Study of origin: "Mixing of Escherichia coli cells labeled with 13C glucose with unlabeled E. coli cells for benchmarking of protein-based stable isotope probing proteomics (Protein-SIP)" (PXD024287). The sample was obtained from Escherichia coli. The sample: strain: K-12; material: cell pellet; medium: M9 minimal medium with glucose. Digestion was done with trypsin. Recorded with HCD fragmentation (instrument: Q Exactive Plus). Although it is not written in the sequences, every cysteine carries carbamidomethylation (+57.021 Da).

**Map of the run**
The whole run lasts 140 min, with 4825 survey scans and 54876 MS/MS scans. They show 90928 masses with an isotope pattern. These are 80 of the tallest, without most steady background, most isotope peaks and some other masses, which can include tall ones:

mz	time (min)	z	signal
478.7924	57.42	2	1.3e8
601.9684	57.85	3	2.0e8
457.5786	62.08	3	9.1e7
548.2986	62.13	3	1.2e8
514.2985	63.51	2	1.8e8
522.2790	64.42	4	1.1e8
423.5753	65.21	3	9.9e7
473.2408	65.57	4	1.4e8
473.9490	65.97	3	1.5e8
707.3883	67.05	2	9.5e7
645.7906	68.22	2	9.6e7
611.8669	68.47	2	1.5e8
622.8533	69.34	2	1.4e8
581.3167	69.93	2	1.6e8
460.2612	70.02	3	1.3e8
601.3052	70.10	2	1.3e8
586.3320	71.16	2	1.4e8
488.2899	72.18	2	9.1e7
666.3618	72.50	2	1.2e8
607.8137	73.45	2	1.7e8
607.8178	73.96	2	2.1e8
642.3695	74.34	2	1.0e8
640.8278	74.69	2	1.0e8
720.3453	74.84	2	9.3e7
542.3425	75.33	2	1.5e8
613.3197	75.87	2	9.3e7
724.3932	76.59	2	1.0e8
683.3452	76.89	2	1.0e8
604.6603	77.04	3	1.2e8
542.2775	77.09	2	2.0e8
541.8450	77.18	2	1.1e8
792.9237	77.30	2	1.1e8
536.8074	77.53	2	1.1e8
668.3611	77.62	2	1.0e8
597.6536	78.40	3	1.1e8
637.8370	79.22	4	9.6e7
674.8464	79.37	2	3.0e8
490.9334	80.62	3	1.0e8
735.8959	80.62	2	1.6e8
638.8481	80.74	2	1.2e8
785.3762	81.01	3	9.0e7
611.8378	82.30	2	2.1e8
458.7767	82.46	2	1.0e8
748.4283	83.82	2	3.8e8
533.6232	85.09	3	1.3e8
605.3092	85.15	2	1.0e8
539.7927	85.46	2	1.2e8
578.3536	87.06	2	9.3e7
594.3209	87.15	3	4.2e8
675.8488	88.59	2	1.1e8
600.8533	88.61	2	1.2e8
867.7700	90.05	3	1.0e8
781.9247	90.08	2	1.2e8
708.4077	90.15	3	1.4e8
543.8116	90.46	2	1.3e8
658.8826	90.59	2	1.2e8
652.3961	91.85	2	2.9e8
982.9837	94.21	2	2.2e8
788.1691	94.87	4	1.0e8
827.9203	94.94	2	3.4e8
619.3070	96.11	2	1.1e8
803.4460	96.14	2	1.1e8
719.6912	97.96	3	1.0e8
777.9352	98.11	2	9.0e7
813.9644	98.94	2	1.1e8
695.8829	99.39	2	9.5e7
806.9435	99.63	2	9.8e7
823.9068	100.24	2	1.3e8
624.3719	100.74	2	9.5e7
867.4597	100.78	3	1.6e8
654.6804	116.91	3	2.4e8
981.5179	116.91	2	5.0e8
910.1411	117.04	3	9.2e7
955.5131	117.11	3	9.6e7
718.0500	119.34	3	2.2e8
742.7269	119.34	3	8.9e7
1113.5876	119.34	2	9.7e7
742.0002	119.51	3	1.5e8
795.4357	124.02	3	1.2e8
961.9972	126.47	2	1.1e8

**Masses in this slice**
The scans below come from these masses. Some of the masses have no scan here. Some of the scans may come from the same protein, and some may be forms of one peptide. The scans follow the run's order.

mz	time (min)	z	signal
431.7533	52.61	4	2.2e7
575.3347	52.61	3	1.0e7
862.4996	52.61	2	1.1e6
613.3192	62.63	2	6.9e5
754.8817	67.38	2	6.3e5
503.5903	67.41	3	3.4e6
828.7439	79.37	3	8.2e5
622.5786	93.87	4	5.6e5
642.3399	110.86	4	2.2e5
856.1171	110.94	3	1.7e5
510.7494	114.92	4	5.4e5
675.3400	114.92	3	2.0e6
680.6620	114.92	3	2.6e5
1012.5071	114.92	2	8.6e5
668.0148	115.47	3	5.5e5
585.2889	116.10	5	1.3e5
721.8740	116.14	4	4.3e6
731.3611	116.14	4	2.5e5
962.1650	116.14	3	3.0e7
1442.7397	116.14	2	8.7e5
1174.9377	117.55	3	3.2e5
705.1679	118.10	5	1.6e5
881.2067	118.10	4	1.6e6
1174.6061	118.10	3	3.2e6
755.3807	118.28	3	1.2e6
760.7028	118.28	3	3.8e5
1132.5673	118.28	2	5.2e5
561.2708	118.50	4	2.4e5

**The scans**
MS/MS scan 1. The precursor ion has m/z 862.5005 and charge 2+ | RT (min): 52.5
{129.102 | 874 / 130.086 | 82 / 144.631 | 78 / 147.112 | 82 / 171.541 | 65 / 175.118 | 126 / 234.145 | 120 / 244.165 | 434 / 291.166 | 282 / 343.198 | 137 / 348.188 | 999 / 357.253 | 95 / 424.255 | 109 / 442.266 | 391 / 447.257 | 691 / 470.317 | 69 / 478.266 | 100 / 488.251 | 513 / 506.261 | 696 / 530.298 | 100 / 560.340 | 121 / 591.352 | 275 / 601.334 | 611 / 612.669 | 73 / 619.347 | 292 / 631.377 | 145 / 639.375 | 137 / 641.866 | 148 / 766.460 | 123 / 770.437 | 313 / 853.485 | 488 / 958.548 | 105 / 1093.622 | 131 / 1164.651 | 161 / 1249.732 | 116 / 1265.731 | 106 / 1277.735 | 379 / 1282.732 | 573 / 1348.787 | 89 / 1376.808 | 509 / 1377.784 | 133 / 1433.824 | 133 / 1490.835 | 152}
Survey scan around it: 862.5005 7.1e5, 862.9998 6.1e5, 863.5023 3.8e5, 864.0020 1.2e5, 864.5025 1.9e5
Proposed peptides:
1. ALKEPARPMVAIVGGSK (secure, 99%)
Protein: Phosphoglycerate kinase (pgk, Q8XD03)
Fragment annotation:
147.112 y_1
234.145 y_2
291.166 y_3
348.188 y_4
447.257 y_5
560.340 y_6
631.377 y_7
958.548 y_10
1282.732 y_13
641.866 y_13(2+)
770.437 y_15(2+)
442.266 b_4
766.460 b_7
1093.622 b_10
1164.651 b_11
1277.735 b_12
639.375 b_12(2+)
1376.808 b_13
1433.824 b_14
1490.835 b_15
129.102 y_1-H2O
130.086 y_1-NH3
424.255 b_4-H2O
853.485 precursor-H2O(2+)

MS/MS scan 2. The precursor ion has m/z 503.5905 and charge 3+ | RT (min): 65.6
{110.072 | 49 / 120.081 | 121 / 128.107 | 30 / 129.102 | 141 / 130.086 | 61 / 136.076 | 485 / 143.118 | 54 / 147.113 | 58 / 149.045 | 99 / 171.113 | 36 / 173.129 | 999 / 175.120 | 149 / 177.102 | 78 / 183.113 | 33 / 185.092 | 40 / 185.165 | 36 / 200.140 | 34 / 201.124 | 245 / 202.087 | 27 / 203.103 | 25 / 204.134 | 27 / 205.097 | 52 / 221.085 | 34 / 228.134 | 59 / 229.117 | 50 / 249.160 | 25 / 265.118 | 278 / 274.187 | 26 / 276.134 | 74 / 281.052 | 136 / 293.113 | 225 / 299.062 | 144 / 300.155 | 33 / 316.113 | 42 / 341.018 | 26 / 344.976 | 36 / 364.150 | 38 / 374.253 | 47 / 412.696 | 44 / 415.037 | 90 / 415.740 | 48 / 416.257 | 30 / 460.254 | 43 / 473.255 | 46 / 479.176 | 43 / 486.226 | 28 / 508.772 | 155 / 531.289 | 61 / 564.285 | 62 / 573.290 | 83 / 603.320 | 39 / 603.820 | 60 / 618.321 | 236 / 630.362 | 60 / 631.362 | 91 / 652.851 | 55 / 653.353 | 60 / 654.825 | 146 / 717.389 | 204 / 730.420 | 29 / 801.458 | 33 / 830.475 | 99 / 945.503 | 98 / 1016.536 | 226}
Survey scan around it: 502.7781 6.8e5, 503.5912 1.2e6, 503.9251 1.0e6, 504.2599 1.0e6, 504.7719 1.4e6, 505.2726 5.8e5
Proposed peptides:
1. SLYEADLVDEAKR (secure, 99%)
Protein: Phosphoglycerate kinase (pgk, Q8XD03)
Fragment annotation:
175.120 y_1
374.253 y_3
618.321 y_5
717.389 y_6
830.475 y_7
415.740 y_7(2+)
945.503 y_8
473.255 y_8(2+)
1016.536 y_9
508.772 y_9(2+)
573.290 y_10(2+)
654.825 y_11(2+)
201.124 b_2
564.285 y_10-H2O(2+)
183.113 b_2-H2O
173.129 a_2
200.140 internal AK
229.117 internal DL
265.118 internal YE-CO
293.113 internal YE
300.155 internal ADL
316.113 internal EAD
364.150 internal YEA
479.176 internal YEAD
136.076 Y immonium

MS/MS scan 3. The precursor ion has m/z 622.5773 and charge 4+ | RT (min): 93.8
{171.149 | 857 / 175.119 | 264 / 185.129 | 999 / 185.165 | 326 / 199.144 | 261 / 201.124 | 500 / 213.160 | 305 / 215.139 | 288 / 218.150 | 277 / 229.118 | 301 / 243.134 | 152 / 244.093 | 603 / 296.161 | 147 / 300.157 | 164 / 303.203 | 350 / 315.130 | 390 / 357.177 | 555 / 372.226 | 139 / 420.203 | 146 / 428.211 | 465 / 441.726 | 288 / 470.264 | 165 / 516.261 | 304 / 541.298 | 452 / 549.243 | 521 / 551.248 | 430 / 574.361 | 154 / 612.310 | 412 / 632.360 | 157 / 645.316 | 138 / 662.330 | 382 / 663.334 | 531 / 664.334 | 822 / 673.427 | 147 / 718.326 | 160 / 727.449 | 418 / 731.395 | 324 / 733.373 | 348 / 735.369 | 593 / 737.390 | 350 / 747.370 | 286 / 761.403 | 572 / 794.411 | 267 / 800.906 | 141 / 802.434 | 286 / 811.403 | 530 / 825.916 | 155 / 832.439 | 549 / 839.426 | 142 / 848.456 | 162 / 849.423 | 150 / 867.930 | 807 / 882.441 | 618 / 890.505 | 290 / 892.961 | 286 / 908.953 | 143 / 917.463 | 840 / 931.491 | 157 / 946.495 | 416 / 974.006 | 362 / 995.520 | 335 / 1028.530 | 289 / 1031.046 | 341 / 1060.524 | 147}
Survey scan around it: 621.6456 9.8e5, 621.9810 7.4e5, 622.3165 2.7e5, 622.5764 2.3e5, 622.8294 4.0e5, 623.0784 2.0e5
Proposed peptides: no reliable match

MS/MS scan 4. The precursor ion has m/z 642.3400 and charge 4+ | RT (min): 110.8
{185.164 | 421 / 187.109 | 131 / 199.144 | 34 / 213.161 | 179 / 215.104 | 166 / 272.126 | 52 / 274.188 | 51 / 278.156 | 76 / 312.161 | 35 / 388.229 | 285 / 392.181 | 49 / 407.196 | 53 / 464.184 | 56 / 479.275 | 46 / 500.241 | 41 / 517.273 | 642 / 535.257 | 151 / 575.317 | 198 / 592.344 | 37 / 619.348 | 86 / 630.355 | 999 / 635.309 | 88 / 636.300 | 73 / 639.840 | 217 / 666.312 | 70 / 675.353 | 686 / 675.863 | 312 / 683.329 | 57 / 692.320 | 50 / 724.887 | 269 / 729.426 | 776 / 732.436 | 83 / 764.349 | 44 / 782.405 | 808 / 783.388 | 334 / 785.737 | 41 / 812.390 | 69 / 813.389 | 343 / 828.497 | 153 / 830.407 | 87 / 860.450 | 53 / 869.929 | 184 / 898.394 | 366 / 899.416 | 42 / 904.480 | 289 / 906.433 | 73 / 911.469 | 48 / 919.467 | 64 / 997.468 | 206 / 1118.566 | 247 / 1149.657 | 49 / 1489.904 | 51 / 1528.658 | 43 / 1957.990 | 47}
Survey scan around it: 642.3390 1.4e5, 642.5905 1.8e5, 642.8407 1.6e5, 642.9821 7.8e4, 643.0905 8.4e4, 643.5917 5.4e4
Proposed peptides:
1. LVKDYLDGVDVAEGELVVLENVR + a sodium ion in place of a proton (+21.982 Da) (site open) (probable, 90%)
Protein: Phosphoglycerate kinase (pgk, Q8XD03)
Fragment annotation:
274.188 y_2
388.229 y_3
517.273 y_4
630.355 y_5
729.426 y_6
828.497 y_7
575.317 y_10(2+)
639.840 y_11(2+)
675.353 y_12(2+)
724.887 y_13(2+)
782.405 y_14(2+)
860.450 y_16(2+)
213.161 b_2
619.348 b_5
732.436 b_6
904.480 b_8
1118.566 b_10
813.389 b_15(2+)
869.929 b_16(2+)
919.467 b_17(2+)
500.241 y_4-NH3
185.164 a_2
187.109 internal VD-CO
199.144 internal VV
215.104 internal VD
272.126 internal DGV
392.181 internal DYL
407.196 internal KDY

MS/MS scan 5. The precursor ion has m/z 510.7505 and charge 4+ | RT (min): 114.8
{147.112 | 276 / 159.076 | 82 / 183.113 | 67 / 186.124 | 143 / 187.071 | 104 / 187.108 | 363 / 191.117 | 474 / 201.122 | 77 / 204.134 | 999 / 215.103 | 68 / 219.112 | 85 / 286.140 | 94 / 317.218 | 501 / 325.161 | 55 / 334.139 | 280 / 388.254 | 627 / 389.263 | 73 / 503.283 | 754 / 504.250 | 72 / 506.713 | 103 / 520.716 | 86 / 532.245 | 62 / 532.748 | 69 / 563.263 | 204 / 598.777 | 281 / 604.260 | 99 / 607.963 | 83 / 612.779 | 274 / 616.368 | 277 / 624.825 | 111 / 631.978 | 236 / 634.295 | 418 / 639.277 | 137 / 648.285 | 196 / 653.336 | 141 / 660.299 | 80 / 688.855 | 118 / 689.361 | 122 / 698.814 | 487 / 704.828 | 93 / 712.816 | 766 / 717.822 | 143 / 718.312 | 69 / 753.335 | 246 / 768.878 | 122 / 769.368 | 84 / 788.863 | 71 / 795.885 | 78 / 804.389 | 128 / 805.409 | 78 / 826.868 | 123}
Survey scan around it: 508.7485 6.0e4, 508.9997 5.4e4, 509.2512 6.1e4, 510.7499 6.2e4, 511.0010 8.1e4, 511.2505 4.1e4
Proposed peptides:
1. FADVACAGPLLAAELDALGK + a calcium ion in place of two protons (+37.947 Da) (site open) (probable, 90%)
Protein: Phosphoglycerate kinase (pgk, Q8XD03)
Fragment annotation:
147.112 y_1
204.134 y_2
317.218 y_3
388.254 y_4
503.283 y_5
616.368 y_6
624.825 y_12(2+)
653.336 y_13(2+)
688.855 y_14(2+)
768.878 y_15(2+)
804.389 y_16(2+)
219.112 b_2
334.139 b_3
504.250 b_5
186.124 y_2-H2O
187.108 y_2-NH3
795.885 y_16-NH3(2+)
191.117 a_2
159.076 internal AD-CO
187.071 internal AD
215.103 internal DV
286.140 internal ADV
689.361 y_14(2+) iso1

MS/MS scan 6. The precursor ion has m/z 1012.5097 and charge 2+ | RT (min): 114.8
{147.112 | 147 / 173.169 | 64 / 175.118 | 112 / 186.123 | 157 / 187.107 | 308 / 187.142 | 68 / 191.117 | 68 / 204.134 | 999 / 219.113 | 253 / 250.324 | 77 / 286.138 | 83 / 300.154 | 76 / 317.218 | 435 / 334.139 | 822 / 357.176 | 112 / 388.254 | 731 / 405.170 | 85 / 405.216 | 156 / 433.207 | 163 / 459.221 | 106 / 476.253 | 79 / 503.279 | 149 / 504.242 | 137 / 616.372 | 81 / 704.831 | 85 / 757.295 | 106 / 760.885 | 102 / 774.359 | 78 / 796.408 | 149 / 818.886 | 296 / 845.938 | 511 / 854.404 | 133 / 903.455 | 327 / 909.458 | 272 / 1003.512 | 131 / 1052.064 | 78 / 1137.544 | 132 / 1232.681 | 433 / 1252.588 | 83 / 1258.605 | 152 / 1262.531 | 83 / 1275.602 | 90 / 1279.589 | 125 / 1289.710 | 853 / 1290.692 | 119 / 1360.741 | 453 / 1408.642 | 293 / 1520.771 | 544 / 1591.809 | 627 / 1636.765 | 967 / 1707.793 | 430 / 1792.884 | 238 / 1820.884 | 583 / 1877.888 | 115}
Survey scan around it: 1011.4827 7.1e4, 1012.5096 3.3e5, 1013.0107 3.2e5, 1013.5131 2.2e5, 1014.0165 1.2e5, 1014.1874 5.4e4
Against scan 5, this peptide measures about 15.97 Da lighter. The peaks in common include scan 5's b_3, b_5, y_1, y_2, y_3, y_4, y_5 and y_6. Shifted by that mass, divided by the ion's charge: that scan's y_15(2+) to 760.885, y_16(2+) to 796.408.
Proposed peptides:
1. FADVACAGPLLAAELDALGK, carrying a sodium ion in place of a proton (+21.982 Da) at an undetermined site (probable, 90%)
Protein: Phosphoglycerate kinase (pgk, Q8XD03)
Fragment annotation:
147.112 y_1
204.134 y_2
317.218 y_3
388.254 y_4
503.279 y_5
616.372 y_6
909.458 y_9
1232.681 y_12
1289.710 y_13
1360.741 y_14
1520.771 y_15
760.885 y_15(2+)
1591.809 y_16
796.408 y_16(2+)
845.938 y_17(2+)
903.455 y_18(2+)
219.113 b_2
334.139 b_3
433.207 b_4
504.242 b_5
1408.642 b_14
1636.765 b_16
1707.793 b_17
1820.884 b_18
1877.888 b_19
186.123 y_2-H2O
187.107 y_2-NH3
191.117 a_2
1792.884 a_18
1003.512 precursor-H2O(2+)
286.138 internal ADV
300.154 internal LDA
357.176 internal ADVA

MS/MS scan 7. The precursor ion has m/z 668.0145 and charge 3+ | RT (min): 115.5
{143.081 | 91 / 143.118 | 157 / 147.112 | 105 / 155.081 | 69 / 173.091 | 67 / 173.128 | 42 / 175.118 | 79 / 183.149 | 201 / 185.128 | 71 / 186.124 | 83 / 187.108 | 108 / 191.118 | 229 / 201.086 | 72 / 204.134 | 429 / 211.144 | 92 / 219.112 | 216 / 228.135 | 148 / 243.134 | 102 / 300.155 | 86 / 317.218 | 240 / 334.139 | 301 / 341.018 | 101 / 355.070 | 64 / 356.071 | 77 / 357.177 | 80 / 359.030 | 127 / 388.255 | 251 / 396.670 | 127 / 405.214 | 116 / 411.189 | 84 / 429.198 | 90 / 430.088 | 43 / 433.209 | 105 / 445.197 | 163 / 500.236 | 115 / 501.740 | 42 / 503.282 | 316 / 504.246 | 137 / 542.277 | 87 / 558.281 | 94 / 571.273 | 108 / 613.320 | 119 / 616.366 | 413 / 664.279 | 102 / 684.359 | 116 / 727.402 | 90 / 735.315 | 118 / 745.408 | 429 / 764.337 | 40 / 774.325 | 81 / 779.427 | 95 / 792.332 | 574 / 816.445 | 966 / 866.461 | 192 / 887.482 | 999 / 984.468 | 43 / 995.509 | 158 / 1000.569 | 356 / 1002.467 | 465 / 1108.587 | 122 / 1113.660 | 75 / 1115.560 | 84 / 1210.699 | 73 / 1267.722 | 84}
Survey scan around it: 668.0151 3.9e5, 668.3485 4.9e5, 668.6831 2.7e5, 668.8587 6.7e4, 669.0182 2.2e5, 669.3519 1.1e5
Compared with scan 6, this peptide measures about 21.98 Da lighter. The peaks in common include that scan's b_4, b_5, y_1, y_2, y_3, y_4, y_5 and y_6. Shifted by that mass: that scan's y_9 to 887.482, y_12 to 1210.699, y_13 to 1267.722.
Proposed peptides:
1. FADVACAGPLLAAELDALGK (secure, 99%)
Protein: Phosphoglycerate kinase (pgk, Q8XD03)
Fragment annotation:
147.112 y_1
204.134 y_2
317.218 y_3
388.255 y_4
503.282 y_5
616.366 y_6
745.408 y_7
816.445 y_8
887.482 y_9
1000.569 y_10
1113.660 y_11
1210.699 y_12
1267.722 y_13
219.112 b_2
334.139 b_3
433.209 b_4
504.246 b_5
664.279 b_6
735.315 b_7
792.332 b_8
1002.467 b_10
1115.560 b_11
186.124 y_2-H2O
187.108 y_2-NH3
727.402 y_7-H2O
774.325 b_8-H2O
984.468 b_10-H2O
191.118 a_2
405.214 a_4
764.337 a_8
143.081 internal AA
155.081 internal GP
173.091 internal AE-CO
183.149 internal PL-CO
185.128 internal LA
201.086 internal AE
211.144 internal PL
243.134 internal EL
300.155 internal LDA
357.177 internal ADVA
429.198 internal AELD

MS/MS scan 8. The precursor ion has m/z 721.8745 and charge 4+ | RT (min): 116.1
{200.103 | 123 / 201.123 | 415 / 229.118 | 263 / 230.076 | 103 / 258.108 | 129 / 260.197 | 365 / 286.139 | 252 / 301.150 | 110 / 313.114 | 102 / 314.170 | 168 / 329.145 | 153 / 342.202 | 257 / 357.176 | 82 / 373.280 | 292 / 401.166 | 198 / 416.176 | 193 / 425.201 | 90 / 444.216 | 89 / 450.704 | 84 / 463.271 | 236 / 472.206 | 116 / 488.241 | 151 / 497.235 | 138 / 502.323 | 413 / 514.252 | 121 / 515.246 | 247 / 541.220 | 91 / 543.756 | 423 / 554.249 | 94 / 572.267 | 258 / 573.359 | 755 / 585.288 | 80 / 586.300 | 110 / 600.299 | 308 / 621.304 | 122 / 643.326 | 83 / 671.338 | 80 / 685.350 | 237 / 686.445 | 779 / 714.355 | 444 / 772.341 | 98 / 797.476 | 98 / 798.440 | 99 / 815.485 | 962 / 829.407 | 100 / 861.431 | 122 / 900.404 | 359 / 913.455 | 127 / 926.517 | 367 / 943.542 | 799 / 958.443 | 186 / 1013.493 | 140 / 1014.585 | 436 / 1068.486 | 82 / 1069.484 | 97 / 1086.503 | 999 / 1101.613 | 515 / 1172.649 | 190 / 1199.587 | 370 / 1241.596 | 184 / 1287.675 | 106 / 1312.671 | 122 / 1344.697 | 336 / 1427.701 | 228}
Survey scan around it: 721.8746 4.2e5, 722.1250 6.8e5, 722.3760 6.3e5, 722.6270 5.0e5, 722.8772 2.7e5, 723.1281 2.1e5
Proposed peptides:
1. SVNDVKADEQILDIGDASAQELAEILK (secure, 99%)
Protein: Phosphoglycerate kinase (pgk, Q8XD03)
Fragment annotation:
260.197 y_2
373.280 y_3
502.323 y_4
573.359 y_5
686.445 y_6
815.485 y_7
943.542 y_8
1014.585 y_9
1101.613 y_10
1172.649 y_11
1287.675 y_12
1344.697 y_13
301.150 b_3
416.176 b_4
515.246 b_5
829.407 b_8
958.443 b_9
1086.503 b_10
543.756 b_10(2+)
1199.587 b_11
600.299 b_11(2+)
1312.671 b_12
1427.701 b_13
714.355 b_13(2+)
797.476 y_7-H2O
926.517 y_8-NH3
463.271 y_8-H2O(2+)
497.235 b_5-H2O
1068.486 b_10-H2O
1069.484 b_10-NH3
200.103 internal AQ
201.123 internal LD-CO
229.118 internal LD
230.076 internal ND
258.108 internal EQ
286.139 internal DIG
314.170 internal ELA
329.145 internal VND
342.202 internal ILD
357.176 internal IGDA
401.166 internal DIGD

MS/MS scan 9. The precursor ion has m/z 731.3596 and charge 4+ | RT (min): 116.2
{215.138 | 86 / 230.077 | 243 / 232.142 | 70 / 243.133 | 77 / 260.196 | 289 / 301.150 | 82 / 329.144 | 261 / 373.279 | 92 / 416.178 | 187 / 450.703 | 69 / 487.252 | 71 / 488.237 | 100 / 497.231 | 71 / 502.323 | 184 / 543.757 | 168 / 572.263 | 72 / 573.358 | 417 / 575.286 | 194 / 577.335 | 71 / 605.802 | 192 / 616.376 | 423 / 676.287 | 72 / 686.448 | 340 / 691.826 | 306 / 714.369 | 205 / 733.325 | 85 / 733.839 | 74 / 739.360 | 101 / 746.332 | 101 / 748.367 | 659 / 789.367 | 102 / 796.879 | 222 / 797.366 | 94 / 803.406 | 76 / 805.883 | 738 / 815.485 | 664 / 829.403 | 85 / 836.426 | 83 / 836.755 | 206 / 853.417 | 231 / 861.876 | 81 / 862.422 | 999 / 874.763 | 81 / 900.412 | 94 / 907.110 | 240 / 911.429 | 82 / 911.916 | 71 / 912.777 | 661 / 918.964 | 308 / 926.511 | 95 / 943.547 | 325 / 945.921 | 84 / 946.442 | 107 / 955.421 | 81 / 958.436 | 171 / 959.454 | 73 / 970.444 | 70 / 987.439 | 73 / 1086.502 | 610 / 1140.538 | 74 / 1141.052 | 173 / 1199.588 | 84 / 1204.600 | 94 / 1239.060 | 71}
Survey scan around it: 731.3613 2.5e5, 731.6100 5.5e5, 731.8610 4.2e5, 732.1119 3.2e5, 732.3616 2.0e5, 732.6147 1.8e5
Relative to scan 8, this peptide measures about 37.94 Da heavier. Recurring here: that scan's b_11, y_2, y_3, y_4, y_5, y_6, y_7 and y_8.
Proposed peptides:
1. SVNDVKADEQILDIGDASAQELAEILK and a calcium ion in place of two protons (+37.947 Da), position not fixed by the fragments (probable, 90%)
Protein: Phosphoglycerate kinase (pgk, Q8XD03)
Fragment annotation:
260.196 y_2
373.279 y_3
502.323 y_4
573.358 y_5
686.448 y_6
815.485 y_7
943.547 y_8
691.826 y_13(2+)
748.367 y_14(2+)
805.883 y_15(2+)
862.422 y_16(2+)
918.964 y_17(2+)
1140.538 y_21(2+)
1204.600 y_22(2+)
803.406 y_22(3+)
836.426 y_23(3+)
874.763 y_24(3+)
912.777 y_25(3+)
301.150 b_3
416.178 b_4
714.369 b_7
829.403 b_8
958.436 b_9
1086.502 b_10
543.757 b_10(2+)
1199.588 b_11
926.511 y_8-NH3
739.360 y_14-H2O(2+)
796.879 y_15-H2O(2+)
797.366 y_15-NH3(2+)
853.417 y_16-H2O(2+)
497.231 b_5-H2O
945.921 b_18-H2O(2+)
215.138 internal EL-CO
230.077 internal ND
243.133 internal EL
329.144 internal VND
836.755 y_23(3+) iso1

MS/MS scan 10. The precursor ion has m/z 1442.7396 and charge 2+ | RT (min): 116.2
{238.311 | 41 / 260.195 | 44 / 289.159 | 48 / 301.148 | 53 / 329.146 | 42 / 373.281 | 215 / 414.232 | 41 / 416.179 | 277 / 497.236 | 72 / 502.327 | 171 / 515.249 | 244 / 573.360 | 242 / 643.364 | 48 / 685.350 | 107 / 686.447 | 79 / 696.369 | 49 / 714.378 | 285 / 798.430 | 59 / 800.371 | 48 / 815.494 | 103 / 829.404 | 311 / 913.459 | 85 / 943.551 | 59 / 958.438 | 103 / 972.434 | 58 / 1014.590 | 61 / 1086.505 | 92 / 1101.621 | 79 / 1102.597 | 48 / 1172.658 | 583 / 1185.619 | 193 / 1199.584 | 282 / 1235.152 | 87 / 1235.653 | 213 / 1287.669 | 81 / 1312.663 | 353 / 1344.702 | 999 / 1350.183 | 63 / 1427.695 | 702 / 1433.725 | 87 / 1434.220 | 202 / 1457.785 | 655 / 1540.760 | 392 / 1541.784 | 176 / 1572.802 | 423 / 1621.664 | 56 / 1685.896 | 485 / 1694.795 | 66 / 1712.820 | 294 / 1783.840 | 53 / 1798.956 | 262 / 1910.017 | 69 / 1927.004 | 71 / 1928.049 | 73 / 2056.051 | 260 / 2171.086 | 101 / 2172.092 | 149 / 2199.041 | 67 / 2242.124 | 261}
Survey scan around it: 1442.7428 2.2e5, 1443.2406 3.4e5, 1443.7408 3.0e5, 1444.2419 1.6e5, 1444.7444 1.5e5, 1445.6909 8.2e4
The same neutral mass as scan 8, in a different charge state and at about the same time. The peaks in common include scan 8's y_6, y_7, y_8, y_9, y_10, y_11, y_12 and y_13.
Proposed peptides:
1. SVNDVKADEQILDIGDASAQELAEILK (secure, 99%)
Protein: Phosphoglycerate kinase (pgk, Q8XD03)
Fragment annotation:
260.195 y_2
373.281 y_3
502.327 y_4
573.360 y_5
686.447 y_6
815.494 y_7
943.551 y_8
1014.590 y_9
1101.621 y_10
1172.658 y_11
1287.669 y_12
1344.702 y_13
1457.785 y_14
1572.802 y_15
1685.896 y_16
1798.956 y_17
1927.004 y_18
2056.051 y_19
2171.086 y_20
2242.124 y_21
1185.619 y_22(2+)
1235.152 y_23(2+)
301.148 b_3
416.179 b_4
515.249 b_5
714.378 b_7
829.404 b_8
958.438 b_9
1086.505 b_10
1199.584 b_11
1312.663 b_12
1427.695 b_13
1540.760 b_14
1712.820 b_16
1783.840 b_17
2199.041 b_21
1910.017 y_18-NH3
497.236 b_5-H2O
696.369 b_7-H2O
1694.795 b_16-H2O
1433.725 precursor-H2O(2+)
1434.220 precursor-NH3(2+)
329.146 internal VND
414.232 internal DVKA
1235.653 y_23(2+) iso1
2172.092 y_20 iso1

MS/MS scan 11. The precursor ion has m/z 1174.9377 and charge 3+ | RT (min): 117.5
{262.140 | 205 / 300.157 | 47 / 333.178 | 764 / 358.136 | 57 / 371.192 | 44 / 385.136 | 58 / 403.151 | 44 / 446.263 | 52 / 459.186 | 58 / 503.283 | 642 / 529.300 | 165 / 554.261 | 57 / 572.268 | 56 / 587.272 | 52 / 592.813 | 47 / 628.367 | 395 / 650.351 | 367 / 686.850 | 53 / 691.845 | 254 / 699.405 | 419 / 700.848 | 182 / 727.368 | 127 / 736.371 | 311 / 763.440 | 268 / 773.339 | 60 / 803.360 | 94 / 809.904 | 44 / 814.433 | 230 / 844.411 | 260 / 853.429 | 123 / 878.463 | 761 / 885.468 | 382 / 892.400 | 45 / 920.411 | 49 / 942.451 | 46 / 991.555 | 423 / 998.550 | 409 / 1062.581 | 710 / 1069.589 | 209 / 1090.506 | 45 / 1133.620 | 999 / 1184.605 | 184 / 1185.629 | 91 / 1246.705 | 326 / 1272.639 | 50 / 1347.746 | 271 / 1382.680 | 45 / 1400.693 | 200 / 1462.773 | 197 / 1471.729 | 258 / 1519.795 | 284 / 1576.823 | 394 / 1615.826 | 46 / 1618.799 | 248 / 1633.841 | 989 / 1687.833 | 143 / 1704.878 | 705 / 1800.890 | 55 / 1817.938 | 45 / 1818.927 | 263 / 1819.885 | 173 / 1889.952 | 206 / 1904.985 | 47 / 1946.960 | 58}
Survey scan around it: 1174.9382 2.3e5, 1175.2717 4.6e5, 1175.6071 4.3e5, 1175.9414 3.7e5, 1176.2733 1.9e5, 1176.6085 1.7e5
Proposed peptides:
1. KGTEIVAN[Deamidated]AIADSEAFSIAGGGDTLAAIDLFGIADK (secure, 99%)
Protein: Phosphoglycerate kinase (pgk, Q8XD03)
Fragment annotation:
262.140 y_2
333.178 y_3
446.263 y_4
503.283 y_5
650.351 y_6
763.440 y_7
878.463 y_8
991.555 y_9
1062.581 y_10
1133.620 y_11
1246.705 y_12
1347.746 y_13
1462.773 y_14
1519.795 y_15
1576.823 y_16
1633.841 y_17
1704.878 y_18
1904.985 y_20
529.300 b_5
628.367 b_6
699.405 b_7
814.433 b_8
885.468 b_9
998.550 b_10
1069.589 b_11
1184.605 b_12
592.813 b_12(2+)
1400.693 b_14
700.848 b_14(2+)
1471.729 b_15
736.371 b_15(2+)
1618.799 b_16
809.904 b_16(2+)
853.429 b_17(2+)
1818.927 b_18
1889.952 b_19
1946.960 b_20
1615.826 y_17-H2O
1382.680 b_14-H2O
691.845 b_14-H2O(2+)
727.368 b_15-H2O(2+)
1687.833 b_17-H2O
844.411 b_17-H2O(2+)
1800.890 b_18-H2O
300.157 internal N[Deamidated]AI
371.192 internal AN[Deamidated]AI

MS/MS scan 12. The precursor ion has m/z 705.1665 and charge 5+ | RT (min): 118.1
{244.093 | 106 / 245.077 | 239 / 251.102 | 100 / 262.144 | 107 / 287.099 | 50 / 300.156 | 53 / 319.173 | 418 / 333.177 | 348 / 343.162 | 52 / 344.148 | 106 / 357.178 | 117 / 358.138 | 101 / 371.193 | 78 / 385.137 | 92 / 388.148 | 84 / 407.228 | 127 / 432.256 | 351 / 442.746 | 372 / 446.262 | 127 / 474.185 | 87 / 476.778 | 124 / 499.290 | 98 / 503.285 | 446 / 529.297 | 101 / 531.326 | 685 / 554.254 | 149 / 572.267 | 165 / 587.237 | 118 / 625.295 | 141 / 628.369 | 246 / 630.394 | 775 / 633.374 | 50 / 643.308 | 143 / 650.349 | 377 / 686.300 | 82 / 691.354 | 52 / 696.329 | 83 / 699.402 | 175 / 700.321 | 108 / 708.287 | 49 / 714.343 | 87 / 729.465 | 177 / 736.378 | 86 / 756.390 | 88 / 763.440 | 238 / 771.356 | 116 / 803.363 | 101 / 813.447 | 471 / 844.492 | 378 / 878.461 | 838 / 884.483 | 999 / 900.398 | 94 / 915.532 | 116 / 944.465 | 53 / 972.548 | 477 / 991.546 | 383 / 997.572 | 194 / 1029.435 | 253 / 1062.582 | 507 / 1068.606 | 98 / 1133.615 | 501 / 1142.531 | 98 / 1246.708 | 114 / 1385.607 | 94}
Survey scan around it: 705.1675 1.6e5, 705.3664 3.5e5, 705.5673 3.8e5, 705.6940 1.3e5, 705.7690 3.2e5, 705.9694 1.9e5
Against scan 11, the neutral mass is about 1.00 Da lighter. Shared peaks include scan 11's y_5, y_6, y_7, y_8, y_9, y_10, y_11 and y_12. Shifted by that mass: scan 11's b_8 to 813.447, b_9 to 884.483, b_10 to 997.572, b_11 to 1068.606.
Proposed peptides:
1. KGTEIVANAIADSEAFSIAGGGDTLAAIDLFGIADK (secure, 99%)
Protein: Phosphoglycerate kinase (pgk, Q8XD03)
Fragment annotation:
262.144 y_2
333.177 y_3
446.262 y_4
503.285 y_5
650.349 y_6
763.440 y_7
878.461 y_8
991.546 y_9
1062.582 y_10
1133.615 y_11
1246.708 y_12
529.297 b_5
628.369 b_6
699.402 b_7
813.447 b_8
407.228 b_8(2+)
884.483 b_9
442.746 b_9(2+)
997.572 b_10
499.290 b_10(2+)
1068.606 b_11
691.354 b_14-H2O(2+)
287.099 internal GGGD
300.156 internal IAD
357.178 internal GIAD
371.193 internal AIAD

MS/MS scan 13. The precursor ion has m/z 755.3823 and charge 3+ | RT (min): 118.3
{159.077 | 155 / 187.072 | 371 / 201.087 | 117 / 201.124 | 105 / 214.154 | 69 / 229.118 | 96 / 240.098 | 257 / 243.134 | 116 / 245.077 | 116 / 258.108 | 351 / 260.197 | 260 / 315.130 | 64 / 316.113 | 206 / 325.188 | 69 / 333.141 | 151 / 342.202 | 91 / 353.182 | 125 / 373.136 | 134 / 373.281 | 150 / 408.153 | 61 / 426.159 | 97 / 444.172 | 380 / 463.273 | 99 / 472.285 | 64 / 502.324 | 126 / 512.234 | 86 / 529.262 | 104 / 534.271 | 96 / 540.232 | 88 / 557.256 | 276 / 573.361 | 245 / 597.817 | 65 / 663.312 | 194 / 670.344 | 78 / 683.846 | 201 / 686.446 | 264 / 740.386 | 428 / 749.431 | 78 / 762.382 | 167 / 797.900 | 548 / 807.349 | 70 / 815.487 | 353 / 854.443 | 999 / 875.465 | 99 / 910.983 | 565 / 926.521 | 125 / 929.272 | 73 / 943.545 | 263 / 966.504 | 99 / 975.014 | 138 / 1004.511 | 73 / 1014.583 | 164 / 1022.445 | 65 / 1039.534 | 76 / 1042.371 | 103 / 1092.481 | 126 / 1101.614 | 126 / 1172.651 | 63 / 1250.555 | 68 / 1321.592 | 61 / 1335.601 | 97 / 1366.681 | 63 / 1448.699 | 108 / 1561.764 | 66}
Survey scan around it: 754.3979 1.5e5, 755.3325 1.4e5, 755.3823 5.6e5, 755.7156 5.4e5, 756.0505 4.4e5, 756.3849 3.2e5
Compared with scan 10, the neutral mass is about 620.34 Da lighter. Recurring here: that scan's y_4, y_5, y_6, y_7, y_8, y_9, y_10 and y_11. Shifted by that mass: scan 10's b_16 to 1092.481 (b_10 here).
Proposed peptides:
1. ADEQILDIGDASAQELAEILK + a sodium ion in place of a proton (+21.982 Da) (site open) (probable, 90%)
Protein: Phosphoglycerate kinase (pgk, Q8XD03)
Fragment annotation:
260.197 y_2
373.281 y_3
502.324 y_4
573.361 y_5
686.446 y_6
815.487 y_7
943.545 y_8
1014.583 y_9
1101.614 y_10
1172.651 y_11
1366.681 y_13
683.846 y_13(2+)
740.386 y_14(2+)
797.900 y_15(2+)
854.443 y_16(2+)
910.983 y_17(2+)
975.014 y_18(2+)
1039.534 y_19(2+)
187.072 b_2
316.113 b_3
444.172 b_4
557.256 b_5
670.344 b_6
1092.481 b_10
1250.555 b_12
1321.592 b_13
926.521 y_8-NH3
463.273 y_8-H2O(2+)
966.504 y_18-NH3(2+)
426.159 b_4-H2O
540.232 b_5-NH3
159.077 a_2
529.262 a_5
201.087 internal AE
201.124 internal LD-CO
229.118 internal LD
240.098 internal EQ-H2O
243.134 internal EL
245.077 internal DE
258.108 internal EQ
342.202 internal ILD
373.136 internal DEQ

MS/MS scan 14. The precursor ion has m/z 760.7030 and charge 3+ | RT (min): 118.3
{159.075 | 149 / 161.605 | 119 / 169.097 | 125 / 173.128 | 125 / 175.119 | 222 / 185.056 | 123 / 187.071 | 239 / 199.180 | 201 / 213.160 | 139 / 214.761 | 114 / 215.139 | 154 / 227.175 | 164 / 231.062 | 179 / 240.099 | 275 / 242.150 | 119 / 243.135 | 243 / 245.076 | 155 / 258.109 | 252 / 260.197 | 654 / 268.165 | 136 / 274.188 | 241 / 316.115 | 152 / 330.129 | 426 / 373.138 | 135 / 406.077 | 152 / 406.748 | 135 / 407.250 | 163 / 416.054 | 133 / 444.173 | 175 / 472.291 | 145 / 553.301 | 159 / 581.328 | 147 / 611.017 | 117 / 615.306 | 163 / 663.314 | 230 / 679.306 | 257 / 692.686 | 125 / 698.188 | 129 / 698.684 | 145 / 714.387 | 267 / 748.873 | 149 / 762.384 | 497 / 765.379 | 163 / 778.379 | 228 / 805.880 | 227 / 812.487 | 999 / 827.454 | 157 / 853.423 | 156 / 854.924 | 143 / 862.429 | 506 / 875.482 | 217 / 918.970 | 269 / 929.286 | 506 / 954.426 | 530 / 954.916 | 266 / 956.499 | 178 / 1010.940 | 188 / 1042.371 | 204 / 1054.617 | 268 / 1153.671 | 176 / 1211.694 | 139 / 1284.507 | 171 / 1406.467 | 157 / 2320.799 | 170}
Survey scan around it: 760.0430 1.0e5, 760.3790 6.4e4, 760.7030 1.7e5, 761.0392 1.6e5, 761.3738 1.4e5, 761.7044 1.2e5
Proposed peptides:
1. ADEQILDIGDASAQELAEILK plus a calcium ion in place of two protons (+37.947 Da), site not determined (uncertain, 40%)
Protein: Phosphoglycerate kinase (pgk, Q8XD03), if the peptide is right
Fragment annotation:
260.197 y_2
853.423 y_7
663.314 y_12(2+)
805.880 y_15(2+)
862.429 y_16(2+)
918.970 y_17(2+)
698.684 y_19(3+)
187.071 b_2
316.115 b_3
444.173 b_4
159.075 a_2

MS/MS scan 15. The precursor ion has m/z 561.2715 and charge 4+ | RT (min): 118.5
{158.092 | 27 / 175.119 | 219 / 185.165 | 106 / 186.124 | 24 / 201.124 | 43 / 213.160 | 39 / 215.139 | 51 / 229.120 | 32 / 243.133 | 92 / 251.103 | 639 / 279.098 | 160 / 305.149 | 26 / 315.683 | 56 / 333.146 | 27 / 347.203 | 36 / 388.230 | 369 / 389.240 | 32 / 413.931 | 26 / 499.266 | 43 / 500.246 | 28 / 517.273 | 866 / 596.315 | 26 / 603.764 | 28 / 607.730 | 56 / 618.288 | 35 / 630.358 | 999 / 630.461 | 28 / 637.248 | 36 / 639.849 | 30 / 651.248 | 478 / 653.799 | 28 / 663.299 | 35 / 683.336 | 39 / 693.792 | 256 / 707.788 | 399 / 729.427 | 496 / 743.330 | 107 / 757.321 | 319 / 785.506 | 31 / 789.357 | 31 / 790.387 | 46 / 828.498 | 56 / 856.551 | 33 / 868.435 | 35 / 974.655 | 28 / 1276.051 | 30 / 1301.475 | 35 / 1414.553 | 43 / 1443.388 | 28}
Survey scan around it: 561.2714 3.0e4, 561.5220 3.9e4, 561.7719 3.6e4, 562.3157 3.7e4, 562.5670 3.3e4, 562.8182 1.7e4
Relative to scan 4, the neutral mass is about 324.27 Da lighter. Recurring here: that scan's y_3, y_4, y_5, y_6 and y_7.
Proposed peptides:
1. DYLDGVDVAEGELVVLENVR with a potassium ion in place of a proton (+37.956 Da); the site is not settled (probable, 90%)
Protein: Phosphoglycerate kinase (pgk, Q8XD03)
Fragment annotation:
175.119 y_1
388.230 y_3
517.273 y_4
630.358 y_5
315.683 y_5(2+)
729.427 y_6
828.498 y_7
683.336 y_12(2+)
790.387 y_14(2+)
868.435 y_16(2+)
279.098 b_2
663.299 b_6
158.092 y_1-NH3
499.266 y_4-H2O
500.246 y_4-NH3
251.103 a_2
185.165 internal LV-CO
201.124 internal LD-CO
213.160 internal LV
215.139 internal EL-CO
229.120 internal LD
243.133 internal EL

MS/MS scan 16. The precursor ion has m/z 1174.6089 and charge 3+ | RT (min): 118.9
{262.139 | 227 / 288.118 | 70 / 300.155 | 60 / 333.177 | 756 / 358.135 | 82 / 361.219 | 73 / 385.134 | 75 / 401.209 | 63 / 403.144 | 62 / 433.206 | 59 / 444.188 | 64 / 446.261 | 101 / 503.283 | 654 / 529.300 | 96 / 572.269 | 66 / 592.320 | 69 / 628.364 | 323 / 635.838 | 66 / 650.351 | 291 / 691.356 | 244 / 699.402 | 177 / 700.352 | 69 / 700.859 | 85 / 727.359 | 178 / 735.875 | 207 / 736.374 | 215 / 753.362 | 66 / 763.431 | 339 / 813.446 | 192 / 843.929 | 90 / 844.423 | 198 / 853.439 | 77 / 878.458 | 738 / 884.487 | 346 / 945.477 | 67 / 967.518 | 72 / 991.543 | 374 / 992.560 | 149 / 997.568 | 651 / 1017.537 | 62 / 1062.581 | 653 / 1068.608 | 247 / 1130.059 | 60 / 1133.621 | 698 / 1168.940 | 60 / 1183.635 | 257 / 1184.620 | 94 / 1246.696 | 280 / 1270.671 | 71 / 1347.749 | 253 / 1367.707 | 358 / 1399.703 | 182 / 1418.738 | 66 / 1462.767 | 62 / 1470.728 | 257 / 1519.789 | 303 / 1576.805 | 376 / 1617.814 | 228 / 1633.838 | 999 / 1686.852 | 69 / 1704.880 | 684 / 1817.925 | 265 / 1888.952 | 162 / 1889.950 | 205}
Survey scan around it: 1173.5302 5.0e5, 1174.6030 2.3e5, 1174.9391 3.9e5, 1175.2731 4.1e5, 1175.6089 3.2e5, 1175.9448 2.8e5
Same neutral mass as scan 12, at another charge. Recurring here: scan 12's y_5, y_6, y_7, y_8, y_9, y_10, y_11 and y_12.
Proposed peptides:
1. KGTEIVANAIADSEAFSIAGGGDTLAAIDLFGIADK (secure, 99%)
Protein: Phosphoglycerate kinase (pgk, Q8XD03)
Fragment annotation:
262.139 y_2
333.177 y_3
446.261 y_4
503.283 y_5
650.351 y_6
763.431 y_7
878.458 y_8
991.543 y_9
1062.581 y_10
1133.621 y_11
1246.696 y_12
1347.749 y_13
1462.767 y_14
1519.789 y_15
1576.805 y_16
1633.838 y_17
1704.880 y_18
529.300 b_5
628.364 b_6
699.402 b_7
813.446 b_8
884.487 b_9
997.568 b_10
1068.608 b_11
1183.635 b_12
592.320 b_12(2+)
1270.671 b_13
635.838 b_13(2+)
1399.703 b_14
700.352 b_14(2+)
1470.728 b_15
735.875 b_15(2+)
1617.814 b_16
1817.925 b_18
1888.952 b_19
1017.537 y_21-H2O(2+)
691.356 b_14-H2O(2+)
727.359 b_15-NH3(2+)
1686.852 b_17-H2O
843.929 b_17-H2O(2+)
844.423 b_17-NH3(2+)
1130.059 b_24-NH3(2+)
1168.940 precursor-NH3(3+)
288.118 internal GTE
300.155 internal IAD
403.144 internal ADSE
433.206 internal DLFG
700.859 b_14(2+) iso1
736.374 b_15(2+) iso1
1889.950 b_19 iso1

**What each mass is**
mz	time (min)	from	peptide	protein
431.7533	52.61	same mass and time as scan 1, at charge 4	ALKEPARPMVAIVGGSK	pgk
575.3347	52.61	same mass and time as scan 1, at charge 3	ALKEPARPMVAIVGGSK	pgk
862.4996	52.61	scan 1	ALKEPARPMVAIVGGSK	pgk
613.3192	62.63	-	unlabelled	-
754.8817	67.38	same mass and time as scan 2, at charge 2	SLYEADLVDEAKR	pgk
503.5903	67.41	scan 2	SLYEADLVDEAKR	pgk
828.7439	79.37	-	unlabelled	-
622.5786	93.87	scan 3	unlabelled	-
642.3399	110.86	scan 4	LVKDYLDGVDVAEGELVVLENVR with a sodium ion in place of a proton (+21.982 Da); the site is not settled	pgk
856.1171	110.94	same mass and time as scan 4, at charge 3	LVKDYLDGVDVAEGELVVLENVR with a sodium ion in place of a proton (+21.982 Da); the site is not settled	pgk
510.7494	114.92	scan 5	FADVACAGPLLAAELDALGK and a calcium ion in place of two protons (+37.947 Da), position not fixed by the fragments	pgk
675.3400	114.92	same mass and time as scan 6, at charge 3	FADVACAGPLLAAELDALGK and a sodium ion in place of a proton (+21.982 Da), position not fixed by the fragments	pgk
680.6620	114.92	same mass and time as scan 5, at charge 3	FADVACAGPLLAAELDALGK, carrying a calcium ion in place of two protons (+37.947 Da) at an undetermined site	pgk
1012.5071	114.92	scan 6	FADVACAGPLLAAELDALGK plus a sodium ion in place of a proton (+21.982 Da), site not determined	pgk
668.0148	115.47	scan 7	FADVACAGPLLAAELDALGK	pgk
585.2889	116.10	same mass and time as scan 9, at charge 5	SVNDVKADEQILDIGDASAQELAEILK with a calcium ion in place of two protons (+37.947 Da); the site is not settled	pgk
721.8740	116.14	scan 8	SVNDVKADEQILDIGDASAQELAEILK	pgk
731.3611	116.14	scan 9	SVNDVKADEQILDIGDASAQELAEILK with a calcium ion in place of two protons (+37.947 Da) (unlocalised)	pgk
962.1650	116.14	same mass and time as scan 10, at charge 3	SVNDVKADEQILDIGDASAQELAEILK	pgk
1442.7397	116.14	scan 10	SVNDVKADEQILDIGDASAQELAEILK	pgk
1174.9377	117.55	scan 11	KGTEIVAN[Deamidated]AIADSEAFSIAGGGDTLAAIDLFGIADK	pgk
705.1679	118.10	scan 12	KGTEIVANAIADSEAFSIAGGGDTLAAIDLFGIADK	pgk
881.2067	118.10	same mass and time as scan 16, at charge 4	KGTEIVANAIADSEAFSIAGGGDTLAAIDLFGIADK	pgk
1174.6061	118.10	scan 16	KGTEIVANAIADSEAFSIAGGGDTLAAIDLFGIADK	pgk
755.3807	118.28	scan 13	ADEQILDIGDASAQELAEILK + a sodium ion in place of a proton (+21.982 Da) (site open)	pgk
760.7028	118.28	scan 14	ADEQILDIGDASAQELAEILK with a calcium ion in place of two protons (+37.947 Da) (unlocalised) (only a guess)	pgk, if the peptide is right
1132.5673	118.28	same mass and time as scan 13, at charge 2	ADEQILDIGDASAQELAEILK plus a sodium ion in place of a proton (+21.982 Da), site not determined	pgk
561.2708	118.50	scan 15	DYLDGVDVAEGELVVLENVR with a potassium ion in place of a proton (+37.956 Da) (unlocalised)	pgk

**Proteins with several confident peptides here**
- Scans 1, 2, 4, 5, 6, 7, 8, 9, 10, 11, 12, 13, 15 and 16: 8 peptides of Phosphoglycerate kinase (pgk, Q8XD03). These scans cover residues 91-113, 157-193, 232-244, 273-299 and 320-355 of its 387 residues. Scan 14 may belong here too.